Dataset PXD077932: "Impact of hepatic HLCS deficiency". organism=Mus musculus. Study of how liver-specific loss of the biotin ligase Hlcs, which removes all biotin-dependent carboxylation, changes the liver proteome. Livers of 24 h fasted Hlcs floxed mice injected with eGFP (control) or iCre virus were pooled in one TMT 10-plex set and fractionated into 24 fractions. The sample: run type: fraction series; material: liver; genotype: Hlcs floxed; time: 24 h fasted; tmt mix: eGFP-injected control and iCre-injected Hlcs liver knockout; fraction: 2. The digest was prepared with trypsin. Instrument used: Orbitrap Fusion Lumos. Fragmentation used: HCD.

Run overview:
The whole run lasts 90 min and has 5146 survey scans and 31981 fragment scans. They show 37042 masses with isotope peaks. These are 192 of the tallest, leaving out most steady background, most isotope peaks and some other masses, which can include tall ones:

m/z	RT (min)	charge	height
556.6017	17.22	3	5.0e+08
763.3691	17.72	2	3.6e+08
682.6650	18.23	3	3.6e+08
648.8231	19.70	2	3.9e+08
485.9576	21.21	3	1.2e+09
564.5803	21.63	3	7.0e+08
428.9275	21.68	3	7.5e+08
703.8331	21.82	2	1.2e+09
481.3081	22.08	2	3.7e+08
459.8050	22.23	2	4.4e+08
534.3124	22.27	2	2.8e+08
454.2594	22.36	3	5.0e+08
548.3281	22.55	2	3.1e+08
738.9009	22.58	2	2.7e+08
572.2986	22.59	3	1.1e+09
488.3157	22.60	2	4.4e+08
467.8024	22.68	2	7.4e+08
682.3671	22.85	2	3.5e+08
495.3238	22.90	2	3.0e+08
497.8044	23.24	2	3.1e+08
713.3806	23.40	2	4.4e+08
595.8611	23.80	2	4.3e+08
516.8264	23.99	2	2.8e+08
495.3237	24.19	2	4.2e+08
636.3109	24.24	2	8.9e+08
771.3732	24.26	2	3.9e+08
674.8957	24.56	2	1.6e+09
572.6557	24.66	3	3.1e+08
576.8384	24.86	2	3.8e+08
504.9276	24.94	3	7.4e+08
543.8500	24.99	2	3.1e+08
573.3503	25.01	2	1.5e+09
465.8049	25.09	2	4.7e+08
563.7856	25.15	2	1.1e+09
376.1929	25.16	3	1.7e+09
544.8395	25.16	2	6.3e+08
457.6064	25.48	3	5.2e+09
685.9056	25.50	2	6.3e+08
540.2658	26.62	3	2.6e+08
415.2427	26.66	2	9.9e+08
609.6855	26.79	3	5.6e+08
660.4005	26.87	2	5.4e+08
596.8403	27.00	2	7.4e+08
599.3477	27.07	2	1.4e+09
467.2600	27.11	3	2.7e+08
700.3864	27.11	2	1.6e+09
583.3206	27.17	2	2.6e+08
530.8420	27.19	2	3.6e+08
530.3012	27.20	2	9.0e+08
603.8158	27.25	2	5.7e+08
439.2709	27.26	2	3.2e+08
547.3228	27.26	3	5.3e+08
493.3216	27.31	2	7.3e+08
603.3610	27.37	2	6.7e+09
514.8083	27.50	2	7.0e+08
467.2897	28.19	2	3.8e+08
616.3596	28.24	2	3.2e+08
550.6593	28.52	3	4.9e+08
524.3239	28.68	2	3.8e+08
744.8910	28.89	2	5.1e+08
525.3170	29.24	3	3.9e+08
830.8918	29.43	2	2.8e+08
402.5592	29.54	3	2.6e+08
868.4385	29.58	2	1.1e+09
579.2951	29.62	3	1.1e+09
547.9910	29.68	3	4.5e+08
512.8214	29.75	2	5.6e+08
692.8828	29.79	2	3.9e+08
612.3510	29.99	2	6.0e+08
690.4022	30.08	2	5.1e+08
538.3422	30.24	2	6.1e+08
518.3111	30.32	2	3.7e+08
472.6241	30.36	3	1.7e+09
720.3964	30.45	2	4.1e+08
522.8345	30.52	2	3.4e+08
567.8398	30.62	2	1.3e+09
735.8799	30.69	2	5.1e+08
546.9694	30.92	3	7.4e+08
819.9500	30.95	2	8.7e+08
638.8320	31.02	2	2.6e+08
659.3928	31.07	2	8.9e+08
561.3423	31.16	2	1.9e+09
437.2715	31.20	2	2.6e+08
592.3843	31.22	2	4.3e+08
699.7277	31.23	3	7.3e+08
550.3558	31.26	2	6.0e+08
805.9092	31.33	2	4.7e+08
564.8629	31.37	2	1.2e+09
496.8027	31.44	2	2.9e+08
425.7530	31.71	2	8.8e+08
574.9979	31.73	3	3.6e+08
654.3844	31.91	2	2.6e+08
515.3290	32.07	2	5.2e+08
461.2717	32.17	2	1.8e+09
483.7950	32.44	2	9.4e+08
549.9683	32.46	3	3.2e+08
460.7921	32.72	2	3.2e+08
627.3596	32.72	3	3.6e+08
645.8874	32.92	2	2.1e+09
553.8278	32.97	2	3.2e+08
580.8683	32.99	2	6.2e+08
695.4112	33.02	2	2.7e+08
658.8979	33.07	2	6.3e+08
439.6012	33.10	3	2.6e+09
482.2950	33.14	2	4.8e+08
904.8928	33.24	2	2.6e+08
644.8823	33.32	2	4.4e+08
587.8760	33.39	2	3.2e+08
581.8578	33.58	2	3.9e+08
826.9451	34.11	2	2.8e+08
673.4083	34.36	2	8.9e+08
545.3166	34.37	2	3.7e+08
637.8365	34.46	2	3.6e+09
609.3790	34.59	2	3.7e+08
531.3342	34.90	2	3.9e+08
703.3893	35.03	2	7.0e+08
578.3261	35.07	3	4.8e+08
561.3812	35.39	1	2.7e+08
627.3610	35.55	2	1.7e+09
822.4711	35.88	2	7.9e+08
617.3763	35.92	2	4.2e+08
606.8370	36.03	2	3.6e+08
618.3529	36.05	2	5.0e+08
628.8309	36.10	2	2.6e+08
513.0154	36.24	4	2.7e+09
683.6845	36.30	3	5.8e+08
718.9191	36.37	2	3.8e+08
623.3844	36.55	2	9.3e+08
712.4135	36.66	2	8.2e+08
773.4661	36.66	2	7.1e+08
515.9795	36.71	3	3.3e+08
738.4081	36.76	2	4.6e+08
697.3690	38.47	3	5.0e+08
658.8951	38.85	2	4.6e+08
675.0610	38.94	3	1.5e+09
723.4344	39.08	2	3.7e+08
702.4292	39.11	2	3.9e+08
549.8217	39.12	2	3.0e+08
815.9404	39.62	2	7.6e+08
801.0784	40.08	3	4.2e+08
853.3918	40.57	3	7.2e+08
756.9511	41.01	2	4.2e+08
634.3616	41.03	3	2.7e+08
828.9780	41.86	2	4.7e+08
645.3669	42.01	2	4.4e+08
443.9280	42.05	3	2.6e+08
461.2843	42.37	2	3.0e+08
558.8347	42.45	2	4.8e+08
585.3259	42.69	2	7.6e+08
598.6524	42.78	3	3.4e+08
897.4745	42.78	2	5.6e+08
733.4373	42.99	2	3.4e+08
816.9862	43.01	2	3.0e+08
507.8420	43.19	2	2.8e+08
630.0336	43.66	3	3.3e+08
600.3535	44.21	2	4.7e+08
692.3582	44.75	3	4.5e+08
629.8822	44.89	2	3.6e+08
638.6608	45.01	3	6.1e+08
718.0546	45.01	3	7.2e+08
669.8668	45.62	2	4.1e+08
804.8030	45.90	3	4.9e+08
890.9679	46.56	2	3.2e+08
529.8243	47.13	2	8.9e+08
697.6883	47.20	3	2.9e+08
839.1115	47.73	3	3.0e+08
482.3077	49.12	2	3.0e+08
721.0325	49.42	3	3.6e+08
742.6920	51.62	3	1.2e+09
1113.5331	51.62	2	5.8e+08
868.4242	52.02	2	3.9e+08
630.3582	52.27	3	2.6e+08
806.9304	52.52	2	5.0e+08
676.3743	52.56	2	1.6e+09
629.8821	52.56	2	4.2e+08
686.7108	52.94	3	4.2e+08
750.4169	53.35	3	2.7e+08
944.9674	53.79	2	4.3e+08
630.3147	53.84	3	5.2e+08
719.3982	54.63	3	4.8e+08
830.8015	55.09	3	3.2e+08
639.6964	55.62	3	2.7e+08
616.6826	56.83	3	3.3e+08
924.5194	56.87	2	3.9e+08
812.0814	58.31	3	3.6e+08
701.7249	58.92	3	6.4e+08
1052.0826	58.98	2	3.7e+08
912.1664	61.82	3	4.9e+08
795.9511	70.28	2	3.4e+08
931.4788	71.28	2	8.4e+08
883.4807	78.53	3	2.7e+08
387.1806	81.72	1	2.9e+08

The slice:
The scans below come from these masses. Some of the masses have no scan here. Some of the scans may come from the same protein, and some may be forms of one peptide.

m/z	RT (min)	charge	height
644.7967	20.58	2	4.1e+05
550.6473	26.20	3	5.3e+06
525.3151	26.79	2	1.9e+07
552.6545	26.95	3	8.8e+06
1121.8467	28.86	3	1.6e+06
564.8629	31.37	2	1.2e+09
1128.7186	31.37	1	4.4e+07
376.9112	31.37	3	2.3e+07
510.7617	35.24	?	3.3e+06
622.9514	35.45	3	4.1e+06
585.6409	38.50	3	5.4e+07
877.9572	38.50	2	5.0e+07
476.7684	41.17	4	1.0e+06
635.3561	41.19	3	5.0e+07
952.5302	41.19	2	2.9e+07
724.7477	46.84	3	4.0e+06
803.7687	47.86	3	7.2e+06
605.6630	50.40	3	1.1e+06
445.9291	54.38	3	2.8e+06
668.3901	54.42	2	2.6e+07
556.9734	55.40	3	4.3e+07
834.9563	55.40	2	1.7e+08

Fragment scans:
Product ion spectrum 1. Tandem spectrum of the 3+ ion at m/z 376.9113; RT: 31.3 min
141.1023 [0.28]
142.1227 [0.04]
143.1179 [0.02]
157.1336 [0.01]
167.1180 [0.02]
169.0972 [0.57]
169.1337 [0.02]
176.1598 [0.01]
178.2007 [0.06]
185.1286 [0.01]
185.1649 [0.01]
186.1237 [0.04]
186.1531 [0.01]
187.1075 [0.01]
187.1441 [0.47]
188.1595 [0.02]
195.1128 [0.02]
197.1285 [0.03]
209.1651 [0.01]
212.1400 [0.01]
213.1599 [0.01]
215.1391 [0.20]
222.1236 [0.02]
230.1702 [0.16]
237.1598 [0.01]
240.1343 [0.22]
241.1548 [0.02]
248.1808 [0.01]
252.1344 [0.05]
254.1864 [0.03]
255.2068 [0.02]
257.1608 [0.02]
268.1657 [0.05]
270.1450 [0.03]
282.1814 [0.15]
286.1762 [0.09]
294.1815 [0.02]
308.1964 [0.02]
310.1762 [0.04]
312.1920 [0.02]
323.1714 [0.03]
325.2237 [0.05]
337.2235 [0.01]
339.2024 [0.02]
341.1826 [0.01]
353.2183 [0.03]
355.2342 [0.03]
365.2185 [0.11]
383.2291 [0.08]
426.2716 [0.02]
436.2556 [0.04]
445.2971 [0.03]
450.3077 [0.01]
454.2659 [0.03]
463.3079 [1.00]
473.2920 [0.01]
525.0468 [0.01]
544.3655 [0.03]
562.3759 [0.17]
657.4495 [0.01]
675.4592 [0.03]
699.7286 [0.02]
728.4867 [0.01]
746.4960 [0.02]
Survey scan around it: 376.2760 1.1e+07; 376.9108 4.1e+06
Fragment ions:
ion	m/z
y2 +SK(+229.16)	463.31
y3 +V	562.38
y4 +L	675.46
y5 +A	746.50
b2 +TI	215.14
b3 +A	286.18
b4 +P	383.23
b5 +A	454.27
y2-H2O	445.30
y3-H2O	544.37
y4-H2O	657.45
y5-H2O	728.49
b2-H2O	197.13
b3-H2O	268.17
b4-H2O	365.22
b5-H2O	436.26
a2	187.14
a4	355.23
a5	426.27
int(AP-CO)	141.10
int(IA-CO)	157.13
int(AP)	169.10
int(IA)	185.13
int(LV-CO)	185.16
int(VS)	187.11
int(LV)	213.16
int(APA)	240.13
int(IAP)	282.18
int(IAPA)	353.22
intact tag	230.17
Possible peptides: {"TIAPALVSK(+229.16)": "almost certain, 99%"}

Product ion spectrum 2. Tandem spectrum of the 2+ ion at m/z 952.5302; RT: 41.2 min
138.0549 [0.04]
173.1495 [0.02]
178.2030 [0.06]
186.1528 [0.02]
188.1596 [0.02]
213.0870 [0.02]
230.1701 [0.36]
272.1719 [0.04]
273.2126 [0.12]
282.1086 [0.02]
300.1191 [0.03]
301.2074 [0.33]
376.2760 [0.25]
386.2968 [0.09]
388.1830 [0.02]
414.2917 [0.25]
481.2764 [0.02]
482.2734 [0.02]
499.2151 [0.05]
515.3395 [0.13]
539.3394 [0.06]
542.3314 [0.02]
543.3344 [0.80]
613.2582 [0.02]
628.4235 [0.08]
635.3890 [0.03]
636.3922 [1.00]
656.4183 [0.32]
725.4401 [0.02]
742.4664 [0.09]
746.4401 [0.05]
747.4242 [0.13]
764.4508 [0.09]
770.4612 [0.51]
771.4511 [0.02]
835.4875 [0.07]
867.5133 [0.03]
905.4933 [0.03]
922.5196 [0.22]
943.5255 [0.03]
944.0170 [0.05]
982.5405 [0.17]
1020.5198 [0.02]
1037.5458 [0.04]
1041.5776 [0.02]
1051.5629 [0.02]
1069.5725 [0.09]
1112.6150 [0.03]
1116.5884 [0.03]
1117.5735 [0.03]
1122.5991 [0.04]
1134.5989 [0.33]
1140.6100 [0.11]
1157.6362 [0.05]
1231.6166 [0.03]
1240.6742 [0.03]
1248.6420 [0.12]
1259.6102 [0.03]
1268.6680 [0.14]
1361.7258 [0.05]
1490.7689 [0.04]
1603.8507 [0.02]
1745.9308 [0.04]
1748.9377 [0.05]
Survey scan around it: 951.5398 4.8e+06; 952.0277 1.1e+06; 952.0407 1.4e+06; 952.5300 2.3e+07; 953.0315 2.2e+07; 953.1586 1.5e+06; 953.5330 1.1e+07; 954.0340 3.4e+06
Fragment ions:
ion	m/z
y1 +K(+229.16)	376.28
y2 +Y	539.34
y3 +P	636.39
y4 +Q	764.45
y5 +A	835.49
y6 +S	922.52
y7 +D	1037.55
y8 +P	1134.60
y9 +N	1248.64
y10 +I	1361.73
y11 +E	1490.77
y12 +I	1603.85
b1 +(+229.16)-A	301.21
b2 +I	414.29
b3 +E	543.33
b4 +I	656.42
b5 +N	770.46
b6 +P	867.51
b7 +D	982.54
b8 +S	1069.57
b9 +A	1140.61
b10 +Q	1268.67
y4-H2O	746.44
y4-NH3	747.42
y6-NH3	905.49
y7-NH3	1020.52
y8-H2O	1116.59
y8-NH3	1117.57
y9-NH3	1231.62
b8-H2O	1051.56
b9-H2O	1122.60
a1	273.21
a2	386.30
a3	515.34
a4	628.42
a5	742.47
a8	1041.58
a9	1112.62
a10	1240.67
prec-H2O²⁺	943.53
prec-NH3²⁺	944.02
int(PD)	213.09
int(PDS-H2O)	282.11
int(PDS)	300.12
int(PDSAQ)	499.22
intact tag	230.17
Possible peptides: {"(+229.16)-AIEINPDSAQPYK(+229.16)": "almost certain, 99%"}

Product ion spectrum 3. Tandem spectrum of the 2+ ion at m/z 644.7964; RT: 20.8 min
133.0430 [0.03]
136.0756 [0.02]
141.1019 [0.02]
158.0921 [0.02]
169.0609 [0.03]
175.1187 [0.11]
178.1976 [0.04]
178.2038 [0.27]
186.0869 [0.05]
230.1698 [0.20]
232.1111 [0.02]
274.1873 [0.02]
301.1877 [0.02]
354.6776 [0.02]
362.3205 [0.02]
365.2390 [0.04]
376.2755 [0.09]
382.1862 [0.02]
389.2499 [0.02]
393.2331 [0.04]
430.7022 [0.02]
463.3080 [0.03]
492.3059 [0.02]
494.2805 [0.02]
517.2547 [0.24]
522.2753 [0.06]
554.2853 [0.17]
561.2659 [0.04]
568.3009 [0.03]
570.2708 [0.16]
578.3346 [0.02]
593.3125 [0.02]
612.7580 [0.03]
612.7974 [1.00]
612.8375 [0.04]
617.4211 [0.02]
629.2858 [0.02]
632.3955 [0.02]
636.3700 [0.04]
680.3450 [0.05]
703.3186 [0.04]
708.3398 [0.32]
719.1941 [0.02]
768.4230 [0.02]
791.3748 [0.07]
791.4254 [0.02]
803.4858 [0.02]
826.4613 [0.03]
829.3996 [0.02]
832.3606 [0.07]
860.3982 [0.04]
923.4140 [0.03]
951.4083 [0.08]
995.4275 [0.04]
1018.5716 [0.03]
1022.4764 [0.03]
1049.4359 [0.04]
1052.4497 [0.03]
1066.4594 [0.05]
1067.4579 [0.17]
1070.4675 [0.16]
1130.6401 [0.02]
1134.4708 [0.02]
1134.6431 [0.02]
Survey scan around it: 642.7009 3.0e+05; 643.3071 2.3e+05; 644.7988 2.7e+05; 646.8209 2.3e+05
Fragment ions:
ion	m/z
y1 +R	175.12
y2 +V	274.19
b1 +(+229.16)-Y	393.23
b2 +E	522.28
b3 +A	593.31
b4 +D	708.34
y1-NH3	158.09
y4-CH4SO	517.25
y6-CH4SO	703.32
y7-CH4SO	832.36
b5-CH4SO	791.37
b6-CH4SO	951.41
a1	365.24
a2	494.28
a4	680.35
prec-CH4SO²⁺	612.80
immonium C(cam)	133.04
immonium Y	136.08
intact tag	230.17
Possible peptides: {"(+229.16)-YEADM(+15.99)C(+57.02)VR": "almost certain, 99%"}

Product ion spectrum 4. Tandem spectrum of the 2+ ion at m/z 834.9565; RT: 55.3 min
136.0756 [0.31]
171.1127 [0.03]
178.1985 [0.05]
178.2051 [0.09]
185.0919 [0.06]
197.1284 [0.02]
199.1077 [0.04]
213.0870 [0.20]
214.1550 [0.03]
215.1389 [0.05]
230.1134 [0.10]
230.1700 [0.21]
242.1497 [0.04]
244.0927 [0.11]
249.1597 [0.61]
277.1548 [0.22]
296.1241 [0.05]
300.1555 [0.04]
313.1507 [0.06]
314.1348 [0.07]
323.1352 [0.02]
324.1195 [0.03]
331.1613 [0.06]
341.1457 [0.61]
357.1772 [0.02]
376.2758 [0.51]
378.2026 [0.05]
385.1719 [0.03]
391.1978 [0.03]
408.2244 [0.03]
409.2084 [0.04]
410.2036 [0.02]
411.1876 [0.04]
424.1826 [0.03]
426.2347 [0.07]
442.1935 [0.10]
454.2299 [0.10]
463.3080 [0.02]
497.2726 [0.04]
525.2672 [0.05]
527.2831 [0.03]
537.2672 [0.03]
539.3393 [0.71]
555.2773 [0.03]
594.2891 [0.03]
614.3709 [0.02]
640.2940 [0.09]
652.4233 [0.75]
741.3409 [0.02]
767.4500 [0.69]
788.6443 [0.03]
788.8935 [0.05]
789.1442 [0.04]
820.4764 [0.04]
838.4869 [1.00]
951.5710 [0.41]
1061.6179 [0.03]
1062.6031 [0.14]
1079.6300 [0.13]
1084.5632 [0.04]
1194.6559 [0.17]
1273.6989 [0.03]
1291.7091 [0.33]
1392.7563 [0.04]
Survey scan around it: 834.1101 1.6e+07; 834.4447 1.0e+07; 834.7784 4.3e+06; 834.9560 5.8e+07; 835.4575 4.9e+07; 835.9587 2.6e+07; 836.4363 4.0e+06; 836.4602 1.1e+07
Fragment ions:
ion	m/z
y1 +K(+229.16)	376.28
y2 +Y	539.34
y3 +L	652.42
y4 +D	767.45
y5 +A	838.49
y6 +L	951.57
y7 +Q	1079.63
y8 +D	1194.66
y9 +P	1291.71
y10 +T	1392.76
b2 +YI	277.15
b3 +T	378.20
y5-H2O	820.48
y7-H2O	1061.62
y7-NH3	1062.60
y9-H2O	1273.70
a2	249.16
int(TP-CO)	171.11
int(PD-CO)	185.09
int(IT-H2O)	197.13
int(TP)	199.11
int(PD)	213.09
int(QL-CO)	214.16
int(IT)	215.14
int(QL)	242.15
int(DQ)	244.09
int(TPD-H2O)	296.12
int(LAD)	300.16
int(TPD)	314.13
int(PDQ)	341.15
int(DQL)	357.18
int(TPDQ)	442.19
int(PDQL)	454.23
int(PDQLA)	525.27
int(PDQLAD)	640.29
immonium Y	136.08
intact tag	230.17
Possible peptides: {"YITPDQLADLYK(+229.16)": "almost certain, 99%"}

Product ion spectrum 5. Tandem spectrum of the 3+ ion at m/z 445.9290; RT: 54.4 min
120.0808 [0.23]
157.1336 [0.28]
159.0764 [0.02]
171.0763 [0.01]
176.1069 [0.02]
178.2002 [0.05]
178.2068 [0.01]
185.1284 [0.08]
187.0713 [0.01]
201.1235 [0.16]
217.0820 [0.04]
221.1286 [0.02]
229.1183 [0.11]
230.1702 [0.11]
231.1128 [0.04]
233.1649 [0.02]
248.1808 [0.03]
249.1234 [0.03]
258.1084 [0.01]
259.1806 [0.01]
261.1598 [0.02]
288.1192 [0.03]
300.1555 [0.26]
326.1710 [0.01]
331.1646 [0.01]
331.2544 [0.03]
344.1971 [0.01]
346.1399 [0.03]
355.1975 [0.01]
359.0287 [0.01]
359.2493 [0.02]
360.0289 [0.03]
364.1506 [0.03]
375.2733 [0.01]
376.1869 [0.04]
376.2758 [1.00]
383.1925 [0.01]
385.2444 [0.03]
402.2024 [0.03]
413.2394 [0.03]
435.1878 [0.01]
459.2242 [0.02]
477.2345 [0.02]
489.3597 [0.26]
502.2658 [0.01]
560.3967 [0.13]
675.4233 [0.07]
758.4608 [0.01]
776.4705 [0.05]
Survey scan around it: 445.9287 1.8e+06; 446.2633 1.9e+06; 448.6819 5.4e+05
Fragment ions:
ion	m/z
y1 +K(+229.16)	376.28
y2 +I	489.36
y3 +A	560.40
y4 +D	675.42
y5 +T	776.47
b2 +AI	185.13
b3 +D	300.16
b4 +L	413.24
y1-NH3	359.25
y5-H2O	758.46
a2	157.13
a4	385.24
int(DA-CO)	159.08
int(DA)	187.07
int(ID-CO)	201.12
int(TD)	217.08
int(FT-CO)	221.13
int(ID)	229.12
int(FT-H2O)	231.11
int(LF-CO)	233.16
int(FT)	249.12
int(LF)	261.16
int(TDA)	288.12
int(FTD-H2O)	346.14
int(FTD)	364.15
int(DLF)	376.19
int(FTDA)	435.19
int(DLFT)	477.23
immonium F	120.08
intact tag	230.17
Possible peptides: {"AIDLFTDAIK(+229.16)": "almost certain, 99%"}

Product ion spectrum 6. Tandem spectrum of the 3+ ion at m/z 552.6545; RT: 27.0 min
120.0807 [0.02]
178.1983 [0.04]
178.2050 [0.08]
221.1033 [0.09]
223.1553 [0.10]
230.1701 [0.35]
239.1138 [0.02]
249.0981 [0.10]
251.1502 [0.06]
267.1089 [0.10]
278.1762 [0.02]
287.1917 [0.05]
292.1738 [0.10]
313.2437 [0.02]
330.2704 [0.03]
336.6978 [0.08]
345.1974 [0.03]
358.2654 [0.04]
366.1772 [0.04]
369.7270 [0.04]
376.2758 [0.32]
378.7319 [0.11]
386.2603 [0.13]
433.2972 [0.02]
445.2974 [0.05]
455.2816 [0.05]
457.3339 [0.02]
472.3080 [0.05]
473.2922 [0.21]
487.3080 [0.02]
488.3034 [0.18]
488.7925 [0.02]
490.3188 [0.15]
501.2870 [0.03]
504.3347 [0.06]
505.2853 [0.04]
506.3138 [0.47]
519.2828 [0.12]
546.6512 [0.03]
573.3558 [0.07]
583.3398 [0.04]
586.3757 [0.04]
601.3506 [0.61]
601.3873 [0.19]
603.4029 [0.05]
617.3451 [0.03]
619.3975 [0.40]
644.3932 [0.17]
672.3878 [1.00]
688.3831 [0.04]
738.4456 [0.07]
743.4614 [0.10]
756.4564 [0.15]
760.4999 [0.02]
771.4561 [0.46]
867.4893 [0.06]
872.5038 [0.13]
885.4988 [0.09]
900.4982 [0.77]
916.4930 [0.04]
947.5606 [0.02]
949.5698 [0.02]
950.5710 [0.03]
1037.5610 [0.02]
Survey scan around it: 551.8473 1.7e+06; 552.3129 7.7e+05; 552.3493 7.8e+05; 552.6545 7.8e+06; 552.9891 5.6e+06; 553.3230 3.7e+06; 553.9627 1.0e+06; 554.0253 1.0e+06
Fragment ions: -
Possible peptides: no reliable match

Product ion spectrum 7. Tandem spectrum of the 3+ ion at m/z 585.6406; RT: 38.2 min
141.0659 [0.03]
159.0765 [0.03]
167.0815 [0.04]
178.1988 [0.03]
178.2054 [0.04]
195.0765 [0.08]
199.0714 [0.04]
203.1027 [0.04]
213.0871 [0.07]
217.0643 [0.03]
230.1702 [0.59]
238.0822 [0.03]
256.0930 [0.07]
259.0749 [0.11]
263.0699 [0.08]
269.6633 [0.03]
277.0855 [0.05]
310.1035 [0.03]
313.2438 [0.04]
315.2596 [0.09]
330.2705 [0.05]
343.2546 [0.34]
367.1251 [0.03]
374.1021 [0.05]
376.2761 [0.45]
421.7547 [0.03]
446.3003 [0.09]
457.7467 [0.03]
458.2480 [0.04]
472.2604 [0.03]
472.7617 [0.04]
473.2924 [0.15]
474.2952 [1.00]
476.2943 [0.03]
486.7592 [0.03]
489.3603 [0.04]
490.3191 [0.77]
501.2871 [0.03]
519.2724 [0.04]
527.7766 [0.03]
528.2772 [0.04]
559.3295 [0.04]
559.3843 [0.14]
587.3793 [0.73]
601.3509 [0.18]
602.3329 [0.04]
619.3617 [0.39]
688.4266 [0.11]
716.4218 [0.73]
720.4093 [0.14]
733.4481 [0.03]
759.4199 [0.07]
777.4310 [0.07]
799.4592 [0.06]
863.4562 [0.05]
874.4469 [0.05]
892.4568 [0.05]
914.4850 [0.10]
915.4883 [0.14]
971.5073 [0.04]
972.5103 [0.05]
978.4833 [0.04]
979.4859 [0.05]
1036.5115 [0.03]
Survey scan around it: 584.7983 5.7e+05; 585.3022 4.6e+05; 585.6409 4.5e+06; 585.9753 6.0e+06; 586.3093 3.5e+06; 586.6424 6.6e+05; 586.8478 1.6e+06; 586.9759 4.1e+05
Fragment ions:
ion	m/z
y1 +K(+229.16)	376.28
y2 +N	490.32
y3 +E	619.36
y4 +T	720.41
y5 +G	777.43
y6 +D	892.46
b1 +(+229.16)-L	343.25
b2 +M	474.30
b3 +I	587.38
b4 +E	716.42
b5 +M(+15.99)	863.46
b6 +D	978.48
y2-NH3	473.29
y3-H2O	601.35
y3-NH3	602.33
y5-H2O	759.42
y6-H2O	874.45
b5-CH4SO	799.46
b6-CH4SO	914.49
b7-CH4SO	971.51
a1	315.26
a2	446.30
a3	559.38
a4	688.43
int(GT-H2O)	141.07
int(GT)	159.08
int(EM(+15.99)-H2O)	259.07
int(M(+15.99)D)	263.07
int(EM(+15.99))	277.09
intact tag	230.17
b7-CH4SO+i	972.51
Possible peptides: {"(+229.16)-LMIEM(+15.99)DGTENK(+229.16)": "almost certain, 99%"}

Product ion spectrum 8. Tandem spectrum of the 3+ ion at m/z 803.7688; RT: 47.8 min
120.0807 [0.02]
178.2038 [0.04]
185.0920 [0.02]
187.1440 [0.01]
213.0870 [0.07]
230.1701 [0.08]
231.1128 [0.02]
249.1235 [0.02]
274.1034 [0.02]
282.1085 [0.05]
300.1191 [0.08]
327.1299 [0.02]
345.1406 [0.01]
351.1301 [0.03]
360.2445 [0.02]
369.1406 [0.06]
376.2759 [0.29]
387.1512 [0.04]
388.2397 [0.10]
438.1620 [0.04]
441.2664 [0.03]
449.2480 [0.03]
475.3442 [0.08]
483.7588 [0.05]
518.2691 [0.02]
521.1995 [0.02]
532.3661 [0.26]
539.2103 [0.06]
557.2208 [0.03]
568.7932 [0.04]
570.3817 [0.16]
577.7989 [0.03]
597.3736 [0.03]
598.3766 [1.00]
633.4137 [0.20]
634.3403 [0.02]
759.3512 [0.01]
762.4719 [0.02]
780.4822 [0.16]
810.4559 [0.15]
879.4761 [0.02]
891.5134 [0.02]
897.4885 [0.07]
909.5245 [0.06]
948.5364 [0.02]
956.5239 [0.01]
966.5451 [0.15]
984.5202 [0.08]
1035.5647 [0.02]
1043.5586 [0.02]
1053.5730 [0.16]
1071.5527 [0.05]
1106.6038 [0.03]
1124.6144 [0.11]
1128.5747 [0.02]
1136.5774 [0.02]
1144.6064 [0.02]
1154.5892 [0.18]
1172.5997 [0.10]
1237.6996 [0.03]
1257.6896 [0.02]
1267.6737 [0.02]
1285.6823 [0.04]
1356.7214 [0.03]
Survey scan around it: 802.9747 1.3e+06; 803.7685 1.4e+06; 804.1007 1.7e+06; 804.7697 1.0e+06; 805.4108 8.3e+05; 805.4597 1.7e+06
Fragment ions:
ion	m/z
y1 +K(+229.16)	376.28
y2 +V	475.34
y3 +G	532.37
y4 +T	633.41
y5 +F	780.48
y6 +E	909.52
y7 +G	966.55
y8 +S	1053.57
y9 +A	1124.61
y10 +L	1237.70
b2 +(+229.16)-GT	388.24
b4 +PI	598.38
b6 +PD	810.46
b7 +S	897.49
b8 +S	984.52
b9 +S	1071.55
b10 +T	1172.60
b11 +L	1285.68
b12 +A	1356.72
y5-H2O	762.47
y6-H2O	891.51
y7-H2O	948.54
y8-H2O	1035.56
y9-H2O	1106.60
b7-H2O	879.48
b10-H2O	1154.59
b11-H2O	1267.67
a2	360.24
a4	570.38
a8	956.52
a9	1043.56
a10	1144.61
a11	1257.69
int(PD-CO)	185.09
int(PD)	213.09
int(FT-H2O)	231.11
int(FT)	249.12
int(SGE)	274.10
int(PDS-H2O)	282.11
int(PDS)	300.12
int(ASGE)	345.14
int(PDSS)	387.15
immonium F	120.08
intact tag	230.17
Possible peptides: {"(+229.16)-GTPIPDSSSTLASGEFTGVK(+229.16)": "almost certain, 99%"}

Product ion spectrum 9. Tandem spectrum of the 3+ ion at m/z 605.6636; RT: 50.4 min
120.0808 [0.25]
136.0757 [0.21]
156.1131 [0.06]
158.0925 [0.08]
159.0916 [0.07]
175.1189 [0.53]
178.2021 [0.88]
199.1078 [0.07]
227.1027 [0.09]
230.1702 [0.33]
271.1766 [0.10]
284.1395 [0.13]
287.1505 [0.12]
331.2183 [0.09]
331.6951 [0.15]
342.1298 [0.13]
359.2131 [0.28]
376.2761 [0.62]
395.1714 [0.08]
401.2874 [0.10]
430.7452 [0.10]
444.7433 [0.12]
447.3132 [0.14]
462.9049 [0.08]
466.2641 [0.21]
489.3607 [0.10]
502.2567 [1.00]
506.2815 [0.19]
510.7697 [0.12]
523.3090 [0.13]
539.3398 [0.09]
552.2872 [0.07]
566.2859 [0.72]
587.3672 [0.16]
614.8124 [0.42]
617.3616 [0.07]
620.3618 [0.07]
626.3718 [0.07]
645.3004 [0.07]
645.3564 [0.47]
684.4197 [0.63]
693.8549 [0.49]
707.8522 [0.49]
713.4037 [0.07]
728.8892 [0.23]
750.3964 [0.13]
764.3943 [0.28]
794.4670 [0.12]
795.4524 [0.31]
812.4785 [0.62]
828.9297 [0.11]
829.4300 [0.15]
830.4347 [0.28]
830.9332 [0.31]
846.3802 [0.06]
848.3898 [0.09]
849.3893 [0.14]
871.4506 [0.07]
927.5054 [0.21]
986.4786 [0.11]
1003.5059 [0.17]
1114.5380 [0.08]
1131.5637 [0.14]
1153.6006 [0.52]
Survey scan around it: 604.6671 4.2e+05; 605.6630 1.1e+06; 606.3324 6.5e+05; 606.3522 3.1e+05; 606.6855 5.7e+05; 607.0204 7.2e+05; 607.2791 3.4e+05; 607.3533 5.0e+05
Fragment ions:
ion	m/z
y1 +R	175.12
y3 +LL	401.29
y4 +W	587.37
y5 +P	684.42
y6 +Q	812.48
y7 +D	927.51
y9 +PE	1153.60
y11²⁺ +FR	728.89
b1 +(+229.16)-E	359.21
b2 +F	506.28
b3²⁺ +R	331.70
b5²⁺ +PE	444.74
b6 +D	1003.51
b6²⁺	502.26
b7 +Q	1131.56
b7²⁺	566.29
b8²⁺ +P	614.81
b9²⁺ +W	707.85
b10²⁺ +L	764.39
y1-NH3	158.09
y2-NH3	271.18
y6-NH3	795.45
b3-NH3	645.36
b5-NH3	871.45
b6-NH3	986.48
b7-NH3	1114.54
a1	331.22
int(PE-CO)	199.11
int(PE)	227.10
int(PW)	284.14
int(PED)	342.13
immonium F	120.08
immonium W	159.09
intact tag	230.17
Possible peptides: {"(+229.16)-EFRPEDQPWLLR": "almost certain, 99%"}

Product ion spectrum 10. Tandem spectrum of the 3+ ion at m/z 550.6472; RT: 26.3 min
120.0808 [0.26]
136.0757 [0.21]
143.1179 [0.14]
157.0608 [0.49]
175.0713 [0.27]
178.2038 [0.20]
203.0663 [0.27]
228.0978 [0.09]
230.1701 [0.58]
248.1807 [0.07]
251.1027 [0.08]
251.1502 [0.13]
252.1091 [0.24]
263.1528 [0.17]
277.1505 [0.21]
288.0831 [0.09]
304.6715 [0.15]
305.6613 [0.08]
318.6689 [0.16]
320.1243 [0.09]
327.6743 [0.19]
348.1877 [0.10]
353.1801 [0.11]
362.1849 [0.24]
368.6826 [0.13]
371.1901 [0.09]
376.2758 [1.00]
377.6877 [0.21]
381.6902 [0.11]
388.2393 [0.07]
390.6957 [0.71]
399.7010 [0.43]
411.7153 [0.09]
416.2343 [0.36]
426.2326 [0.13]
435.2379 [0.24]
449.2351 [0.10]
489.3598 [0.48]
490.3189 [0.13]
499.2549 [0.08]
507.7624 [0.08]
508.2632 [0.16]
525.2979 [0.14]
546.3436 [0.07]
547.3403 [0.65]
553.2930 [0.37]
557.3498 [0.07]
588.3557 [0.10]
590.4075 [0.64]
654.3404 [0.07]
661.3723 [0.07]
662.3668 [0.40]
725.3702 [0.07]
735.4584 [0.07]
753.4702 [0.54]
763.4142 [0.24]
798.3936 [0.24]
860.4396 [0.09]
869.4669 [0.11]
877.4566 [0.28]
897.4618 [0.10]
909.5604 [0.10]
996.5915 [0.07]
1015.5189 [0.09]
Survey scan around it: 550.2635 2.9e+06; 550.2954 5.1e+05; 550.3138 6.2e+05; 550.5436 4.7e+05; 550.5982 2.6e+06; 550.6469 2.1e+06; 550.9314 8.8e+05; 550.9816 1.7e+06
Fragment ions:
ion	m/z
y1 +K(+229.16)	376.28
y2 +I	489.36
y3 +T	590.41
y4 +Y	753.47
y6 +GV	909.56
y7 +S	996.59
b2 +(+229.16)-GE	416.23
b3 +H	553.29
b3²⁺	277.15
b4 +T	654.34
b4²⁺	327.67
b5²⁺ +S	371.19
b6 +G	798.39
b6²⁺	399.70
b7 +V	897.46
b7²⁺	449.24
y4-H2O	735.46
b4-H2O²⁺	318.67
b5-H2O²⁺	362.18
b6-H2O²⁺	390.70
a2	388.24
a3	525.30
a7	869.47
immonium Y	136.08
intact tag	230.17
Possible peptides: {"(+229.16)-GEHTSGVYTIK(+229.16)": "almost certain, 99%"}

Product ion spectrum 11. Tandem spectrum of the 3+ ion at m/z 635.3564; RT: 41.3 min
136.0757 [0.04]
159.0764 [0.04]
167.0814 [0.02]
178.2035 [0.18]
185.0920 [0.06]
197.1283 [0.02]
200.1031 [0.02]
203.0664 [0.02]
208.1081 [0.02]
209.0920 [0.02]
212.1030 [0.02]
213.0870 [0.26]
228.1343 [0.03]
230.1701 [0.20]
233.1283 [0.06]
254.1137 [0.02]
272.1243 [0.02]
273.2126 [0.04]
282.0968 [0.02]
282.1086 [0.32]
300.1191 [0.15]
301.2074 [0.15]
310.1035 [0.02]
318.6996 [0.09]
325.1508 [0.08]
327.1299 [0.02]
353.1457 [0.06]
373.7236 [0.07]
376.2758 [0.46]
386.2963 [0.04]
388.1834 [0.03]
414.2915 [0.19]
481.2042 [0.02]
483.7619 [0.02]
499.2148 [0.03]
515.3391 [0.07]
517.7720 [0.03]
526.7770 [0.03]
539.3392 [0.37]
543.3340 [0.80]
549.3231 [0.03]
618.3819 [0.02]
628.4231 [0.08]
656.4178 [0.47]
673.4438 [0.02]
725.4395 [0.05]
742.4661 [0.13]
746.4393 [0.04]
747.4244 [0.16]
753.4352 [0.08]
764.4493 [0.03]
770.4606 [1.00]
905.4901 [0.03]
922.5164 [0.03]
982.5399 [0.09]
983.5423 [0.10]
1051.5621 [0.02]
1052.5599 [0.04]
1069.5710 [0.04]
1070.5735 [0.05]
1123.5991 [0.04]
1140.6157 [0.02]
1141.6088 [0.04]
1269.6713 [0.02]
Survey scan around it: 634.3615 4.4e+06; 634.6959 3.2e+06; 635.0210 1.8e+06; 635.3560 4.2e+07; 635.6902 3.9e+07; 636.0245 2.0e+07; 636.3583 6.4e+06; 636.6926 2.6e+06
Same neutral mass as scan 2, at another charge and at about the same time. The peaks in common include that scan's b5, b7, b8, b9, y1, y2, y4 and y6.
Fragment ions:
ion	m/z
y1 +K(+229.16)	376.28
y2 +Y	539.34
y3²⁺ +P	318.70
y4 +Q	764.45
y6 +SA	922.52
b1 +(+229.16)-A	301.21
b2 +I	414.29
b3 +E	543.33
b4 +I	656.42
b5 +N	770.46
b7 +PD	982.54
b8 +S	1069.57
b9 +A	1140.62
y3-H2O	618.38
y4-H2O	746.44
y4-NH3	747.42
y6-NH3	905.49
b5-NH3	753.44
b8-H2O	1051.56
a1	273.21
a2	386.30
a3	515.34
a4	628.42
a5	742.47
int(SA)	159.08
int(PD-CO)	185.09
int(AQ)	200.10
int(DS)	203.07
int(NP)	212.10
int(PD)	213.09
int(IN)	228.13
int(PDS-H2O)	282.11
int(PDS)	300.12
int(NPD)	327.13
int(PDSAQ)	499.21
immonium Y	136.08
intact tag	230.17
b7+i	983.54
b8+i	1070.57
Possible peptides: {"(+229.16)-AIEINPDSAQPYK(+229.16)": "almost certain, 99%"}

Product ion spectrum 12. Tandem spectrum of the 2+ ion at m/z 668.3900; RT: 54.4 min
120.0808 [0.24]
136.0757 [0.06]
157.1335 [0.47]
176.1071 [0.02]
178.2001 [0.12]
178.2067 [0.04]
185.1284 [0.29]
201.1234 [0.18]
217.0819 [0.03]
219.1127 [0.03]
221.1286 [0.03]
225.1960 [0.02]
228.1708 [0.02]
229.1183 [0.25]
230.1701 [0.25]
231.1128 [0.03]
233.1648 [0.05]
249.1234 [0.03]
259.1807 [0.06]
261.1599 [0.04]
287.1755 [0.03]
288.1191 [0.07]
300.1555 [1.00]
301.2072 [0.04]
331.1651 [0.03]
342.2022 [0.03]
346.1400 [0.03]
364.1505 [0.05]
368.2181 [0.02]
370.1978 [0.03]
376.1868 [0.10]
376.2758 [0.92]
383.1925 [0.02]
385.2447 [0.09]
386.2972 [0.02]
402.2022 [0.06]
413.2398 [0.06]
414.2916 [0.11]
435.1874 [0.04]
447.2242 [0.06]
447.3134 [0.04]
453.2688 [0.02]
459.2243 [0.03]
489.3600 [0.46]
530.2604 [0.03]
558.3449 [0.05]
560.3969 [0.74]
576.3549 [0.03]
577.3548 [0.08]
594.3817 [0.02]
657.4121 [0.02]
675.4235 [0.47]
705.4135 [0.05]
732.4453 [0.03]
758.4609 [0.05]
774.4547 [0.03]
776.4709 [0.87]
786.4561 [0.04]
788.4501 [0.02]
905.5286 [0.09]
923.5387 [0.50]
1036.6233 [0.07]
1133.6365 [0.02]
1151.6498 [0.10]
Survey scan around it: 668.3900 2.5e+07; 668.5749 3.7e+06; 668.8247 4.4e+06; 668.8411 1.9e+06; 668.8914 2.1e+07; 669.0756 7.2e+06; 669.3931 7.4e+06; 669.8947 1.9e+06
Same neutral mass as scan 5, at another charge and at about the same time. Shared peaks include that scan's b2, b3, b4, y1, y2, y3, y4 and y5.
Fragment ions:
ion	m/z
y1 +K(+229.16)	376.28
y2 +I	489.36
y3 +A	560.40
y4 +D	675.42
y5 +T	776.47
y6 +F	923.54
y7 +L	1036.62
y8 +D	1151.65
b2 +AI	185.13
b3 +D	300.16
b4 +L	413.24
y4-H2O	657.41
y5-H2O	758.46
y6-H2O	905.53
y6-H2O²⁺	453.27
y8-H2O	1133.64
a2	157.13
a4	385.24
int(ID-CO)	201.12
int(TD)	217.08
int(FT-CO)	221.13
int(ID)	229.12
int(FT-H2O)	231.11
int(LF-CO)	233.16
int(FT)	249.12
int(LF)	261.16
int(TDA)	288.12
int(IDL)	342.20
int(FTD-H2O)	346.14
int(FTD)	364.15
int(DLF)	376.19
int(FTDA)	435.19
immonium F	120.08
intact tag	230.17
Possible peptides: {"AIDLFTDAIK(+229.16)": "almost certain, 99%"}

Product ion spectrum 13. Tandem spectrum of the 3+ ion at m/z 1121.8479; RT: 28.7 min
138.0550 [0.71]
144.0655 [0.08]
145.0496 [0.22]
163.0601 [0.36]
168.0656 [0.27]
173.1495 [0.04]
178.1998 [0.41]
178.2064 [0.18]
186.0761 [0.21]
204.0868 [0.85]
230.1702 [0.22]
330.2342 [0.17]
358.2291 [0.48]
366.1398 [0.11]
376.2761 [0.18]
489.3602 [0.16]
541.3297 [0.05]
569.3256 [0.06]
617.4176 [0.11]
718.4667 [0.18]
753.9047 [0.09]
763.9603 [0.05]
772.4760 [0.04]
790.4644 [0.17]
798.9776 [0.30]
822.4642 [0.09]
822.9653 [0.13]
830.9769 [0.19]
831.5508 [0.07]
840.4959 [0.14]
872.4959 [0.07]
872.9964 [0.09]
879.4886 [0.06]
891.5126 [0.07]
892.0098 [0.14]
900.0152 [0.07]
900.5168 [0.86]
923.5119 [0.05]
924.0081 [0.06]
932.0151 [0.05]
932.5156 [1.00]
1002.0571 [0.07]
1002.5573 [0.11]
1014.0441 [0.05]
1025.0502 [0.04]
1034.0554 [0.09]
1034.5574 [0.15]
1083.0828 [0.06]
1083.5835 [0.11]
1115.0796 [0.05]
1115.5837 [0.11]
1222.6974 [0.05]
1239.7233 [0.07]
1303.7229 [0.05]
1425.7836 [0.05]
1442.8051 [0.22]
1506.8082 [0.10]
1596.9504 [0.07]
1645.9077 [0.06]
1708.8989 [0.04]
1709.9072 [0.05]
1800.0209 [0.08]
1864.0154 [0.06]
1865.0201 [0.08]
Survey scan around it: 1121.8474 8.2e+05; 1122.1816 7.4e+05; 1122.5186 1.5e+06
Fragment ions:
ion	m/z
y1 +K(+229.16)	376.28
y2 +L	489.36
y3 +Q	617.42
y4 +T	718.47
y5 +L	831.55
y9	1303.72
b1 +(+229.16)-Q	358.23
b3 +PN	569.33
y9-CH4SO	1239.72
b6-CH4SO	879.49
a1	330.23
a3	541.33
ox HexNAc fragment	138.06
ox HexNAc fragment	144.07
ox HexNAc-2H2O	168.07
ox HexNAc-H2O	186.08
ox HexNAc	204.09
ox HexHexNAc	366.14
Y0²⁺	830.98
Y1²⁺	932.52
Y2²⁺	1034.06
Y3²⁺	1115.08
Y1	1864.02
intact tag	230.17
Y2²⁺+i	1034.56
Y3²⁺+i	1115.58
Y1+i	1865.02
Possible peptides: {"(+229.16)-QPNM(+15.99)N(+1702.58)LTQLK(+229.16)": "highly likely, 90%"}

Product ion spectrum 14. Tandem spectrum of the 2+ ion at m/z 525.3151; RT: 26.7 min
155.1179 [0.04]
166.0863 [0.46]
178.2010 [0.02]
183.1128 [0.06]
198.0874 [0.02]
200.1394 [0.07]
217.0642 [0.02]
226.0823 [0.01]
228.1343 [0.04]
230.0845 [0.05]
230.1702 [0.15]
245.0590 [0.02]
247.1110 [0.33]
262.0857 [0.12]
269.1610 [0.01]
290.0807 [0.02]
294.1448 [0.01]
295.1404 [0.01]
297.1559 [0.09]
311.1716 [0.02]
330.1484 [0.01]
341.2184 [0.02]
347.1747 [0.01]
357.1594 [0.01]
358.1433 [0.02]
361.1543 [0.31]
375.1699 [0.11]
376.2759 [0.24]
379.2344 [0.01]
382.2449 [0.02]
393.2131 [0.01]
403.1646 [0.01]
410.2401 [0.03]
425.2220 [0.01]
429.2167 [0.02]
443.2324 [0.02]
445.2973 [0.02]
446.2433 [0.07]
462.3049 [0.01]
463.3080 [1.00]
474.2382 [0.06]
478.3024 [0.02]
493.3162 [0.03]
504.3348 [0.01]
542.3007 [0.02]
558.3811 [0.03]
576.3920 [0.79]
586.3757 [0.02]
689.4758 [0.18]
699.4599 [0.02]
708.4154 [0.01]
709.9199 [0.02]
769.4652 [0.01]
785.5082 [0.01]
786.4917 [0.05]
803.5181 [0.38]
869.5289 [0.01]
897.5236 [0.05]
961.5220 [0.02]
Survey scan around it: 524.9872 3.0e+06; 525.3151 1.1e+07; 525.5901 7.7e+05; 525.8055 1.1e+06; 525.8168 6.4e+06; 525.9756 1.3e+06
Fragment ions:
ion	m/z
y1 +K(+229.16)	376.28
y2 +S	463.31
y3 +I	576.39
y4 +L	689.48
y5 +N	803.52
b2 +VM(+15.99)	247.11
b3 +N	361.15
b4 +L	474.24
y2-H2O	445.30
y3-H2O	558.38
y5-H2O	785.51
y5-NH3	786.49
b2-CH4SO	183.11
b3-CH4SO	297.16
b4-CH4SO	410.24
a4	446.24
prec-CH4SO²⁺	493.32
int(NL-CO)	200.14
int(NL)	228.13
int(M(+15.99)N)	262.09
int(NLI)	341.22
int(M(+15.99)NL)	375.17
intact tag	230.17
Possible peptides: {"VM(+15.99)NLISK(+229.16)": "almost certain, 99%"}

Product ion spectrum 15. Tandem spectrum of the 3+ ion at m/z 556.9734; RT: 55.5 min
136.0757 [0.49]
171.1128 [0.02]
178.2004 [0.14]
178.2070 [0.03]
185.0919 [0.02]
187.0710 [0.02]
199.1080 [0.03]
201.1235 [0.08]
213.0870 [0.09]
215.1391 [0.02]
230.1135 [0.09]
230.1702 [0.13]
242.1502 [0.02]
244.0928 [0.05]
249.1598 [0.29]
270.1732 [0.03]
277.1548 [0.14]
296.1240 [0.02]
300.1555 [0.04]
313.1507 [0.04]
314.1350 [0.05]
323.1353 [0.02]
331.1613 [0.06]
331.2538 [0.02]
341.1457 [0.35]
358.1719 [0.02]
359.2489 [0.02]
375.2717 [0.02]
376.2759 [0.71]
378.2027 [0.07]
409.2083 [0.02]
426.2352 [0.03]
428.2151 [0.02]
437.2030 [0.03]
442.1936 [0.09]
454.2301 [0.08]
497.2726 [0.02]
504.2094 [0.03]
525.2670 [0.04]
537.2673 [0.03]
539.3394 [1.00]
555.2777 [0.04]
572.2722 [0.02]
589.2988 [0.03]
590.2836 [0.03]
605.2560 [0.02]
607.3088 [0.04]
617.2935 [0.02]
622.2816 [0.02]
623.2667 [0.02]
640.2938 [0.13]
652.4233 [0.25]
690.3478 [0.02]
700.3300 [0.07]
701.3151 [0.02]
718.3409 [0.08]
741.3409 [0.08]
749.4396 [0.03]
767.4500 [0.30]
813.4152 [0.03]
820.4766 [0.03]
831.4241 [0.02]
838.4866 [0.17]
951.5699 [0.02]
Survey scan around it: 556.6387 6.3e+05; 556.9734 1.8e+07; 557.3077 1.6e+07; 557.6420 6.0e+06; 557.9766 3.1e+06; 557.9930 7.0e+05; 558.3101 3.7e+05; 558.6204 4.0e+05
Same neutral mass as scan 4, at another charge and at about the same time. Shared peaks include scan 4's b2, b3, y1, y2, y3, y4, y5 and y6.
Fragment ions:
ion	m/z
y1 +K(+229.16)	376.28
y2 +Y	539.34
y2²⁺	270.17
y3 +L	652.42
y4 +D	767.45
y5 +A	838.49
y6 +L	951.57
b2 +YI	277.15
b3 +T	378.20
b5 +PD	590.28
b6 +Q	718.34
b7 +L	831.42
y1-NH3	359.25
y4-H2O	749.44
y5-H2O	820.48
b5-H2O	572.27
b6-H2O	700.33
b6-NH3	701.32
b7-H2O	813.42
a2	249.16
a6	690.35
int(TP-CO)	171.11
int(PD-CO)	185.09
int(AD)	187.07
int(TP)	199.11
int(PD)	213.09
int(IT)	215.14
int(QL)	242.15
int(DQ)	244.09
int(TPD-H2O)	296.12
int(LAD)	300.16
int(TPD)	314.14
int(PDQ)	341.15
int(DQLA)	428.22
int(TPDQ)	442.19
int(PDQL)	454.23
int(PDQLA)	525.27
int(PDQLAD)	640.29
immonium Y	136.08
intact tag	230.17
Possible peptides: {"YITPDQLADLYK(+229.16)": "almost certain, 99%"}

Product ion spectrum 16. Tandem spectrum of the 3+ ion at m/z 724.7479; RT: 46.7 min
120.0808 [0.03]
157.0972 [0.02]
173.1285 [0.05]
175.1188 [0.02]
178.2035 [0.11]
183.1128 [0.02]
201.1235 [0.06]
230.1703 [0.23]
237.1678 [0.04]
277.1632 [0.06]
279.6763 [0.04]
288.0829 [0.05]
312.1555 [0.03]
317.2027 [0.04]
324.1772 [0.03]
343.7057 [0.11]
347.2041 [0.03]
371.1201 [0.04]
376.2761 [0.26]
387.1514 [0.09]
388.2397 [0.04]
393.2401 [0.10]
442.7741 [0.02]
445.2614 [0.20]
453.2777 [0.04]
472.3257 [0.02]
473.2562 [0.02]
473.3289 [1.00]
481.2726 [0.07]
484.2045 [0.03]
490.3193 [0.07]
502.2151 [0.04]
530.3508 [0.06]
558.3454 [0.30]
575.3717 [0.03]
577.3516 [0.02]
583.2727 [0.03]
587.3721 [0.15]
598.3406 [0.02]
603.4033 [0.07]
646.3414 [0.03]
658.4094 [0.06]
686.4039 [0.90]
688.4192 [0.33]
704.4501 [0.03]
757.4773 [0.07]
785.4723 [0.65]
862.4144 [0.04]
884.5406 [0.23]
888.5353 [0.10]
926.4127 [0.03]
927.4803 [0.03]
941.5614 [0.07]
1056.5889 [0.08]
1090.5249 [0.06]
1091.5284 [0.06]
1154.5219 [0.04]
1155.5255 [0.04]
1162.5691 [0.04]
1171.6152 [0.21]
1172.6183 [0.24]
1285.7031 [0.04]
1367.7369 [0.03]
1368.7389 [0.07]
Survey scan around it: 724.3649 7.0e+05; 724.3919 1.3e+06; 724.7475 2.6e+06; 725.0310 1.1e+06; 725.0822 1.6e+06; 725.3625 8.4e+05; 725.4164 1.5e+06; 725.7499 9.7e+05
Fragment ions:
ion	m/z
y1 +K(+229.16)	376.28
y2 +P	473.33
y2²⁺	237.17
y3 +N	587.37
y4 +T	688.42
y6 +TV	888.54
b1 +(+229.16)-S	317.20
b2 +A	388.24
b3 +G	445.26
b4 +I	558.35
b5 +Q	686.40
b6 +V	785.47
b7 +V	884.54
b8 +G	941.56
b9 +D	1056.59
b10 +D	1171.62
b12-H2O	1367.74
a4	530.35
a5	658.41
a6	757.48
int(VG)	157.10
int(TV-CO)	173.13
int(TV-H2O)	183.11
int(TV)	201.12
int(GDD)	288.08
int(VGDD)	387.15
intact tag	230.17
b10+i	1172.62
Possible peptides: {"(+229.16)-SAGIQVVGDDLTVTNPK(+229.16)": "almost certain, 99%"}

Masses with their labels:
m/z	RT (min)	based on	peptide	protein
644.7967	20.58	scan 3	(+229.16)-YEADM(+15.99)C(+57.02)VR	Agpat3
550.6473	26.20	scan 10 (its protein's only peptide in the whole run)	(+229.16)-GEHTSGVYTIK(+229.16)	Angptl3 (rests on one peptide)
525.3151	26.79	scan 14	VM(+15.99)NLISK(+229.16)	St13
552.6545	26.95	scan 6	unlabelled	-
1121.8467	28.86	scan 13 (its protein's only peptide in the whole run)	(+229.16)-QPNM(+15.99)N(+1702.58)LTQLK(+229.16)	Pon2 (rests on one peptide)
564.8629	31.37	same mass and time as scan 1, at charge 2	TIAPALVSK(+229.16)	Eno1
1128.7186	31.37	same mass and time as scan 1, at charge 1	TIAPALVSK(+229.16)	Eno1
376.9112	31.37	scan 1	TIAPALVSK(+229.16)	Eno1
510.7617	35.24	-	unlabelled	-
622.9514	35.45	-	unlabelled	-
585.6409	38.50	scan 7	(+229.16)-LMIEM(+15.99)DGTENK(+229.16)	Eno1
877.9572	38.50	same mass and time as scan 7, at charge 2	(+229.16)-LMIEM(+15.99)DGTENK(+229.16)	Eno1
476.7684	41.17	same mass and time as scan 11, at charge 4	(+229.16)-AIEINPDSAQPYK(+229.16)	St13
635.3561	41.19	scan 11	(+229.16)-AIEINPDSAQPYK(+229.16)	St13
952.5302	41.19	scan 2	(+229.16)-AIEINPDSAQPYK(+229.16)	St13
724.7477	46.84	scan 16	(+229.16)-SAGIQVVGDDLTVTNPK(+229.16)	Eno1
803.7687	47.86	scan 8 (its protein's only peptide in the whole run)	(+229.16)-GTPIPDSSSTLASGEFTGVK(+229.16)	Eps15l1 (rests on one peptide)
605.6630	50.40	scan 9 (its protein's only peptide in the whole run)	(+229.16)-EFRPEDQPWLLR	Gtf2f1 (rests on one peptide)
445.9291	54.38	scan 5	AIDLFTDAIK(+229.16)	St13
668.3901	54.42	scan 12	AIDLFTDAIK(+229.16)	St13
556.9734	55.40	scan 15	YITPDQLADLYK(+229.16)	Eno1
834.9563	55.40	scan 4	YITPDQLADLYK(+229.16)	Eno1

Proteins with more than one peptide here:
- Scans 1, 4, 7, 15 and 16: 4 peptides of Alpha-enolase (Eno1, P17182). These scans cover residues 72-80, 93-103, 270-281 and 310-326 of its 434 residues.
- Scans 2, 5, 11, 12 and 14: 3 peptides of Hsc70-interacting protein (St13, Q99L47). These scans cover residues 132-141, 173-185 and 356-362 of its 371 residues.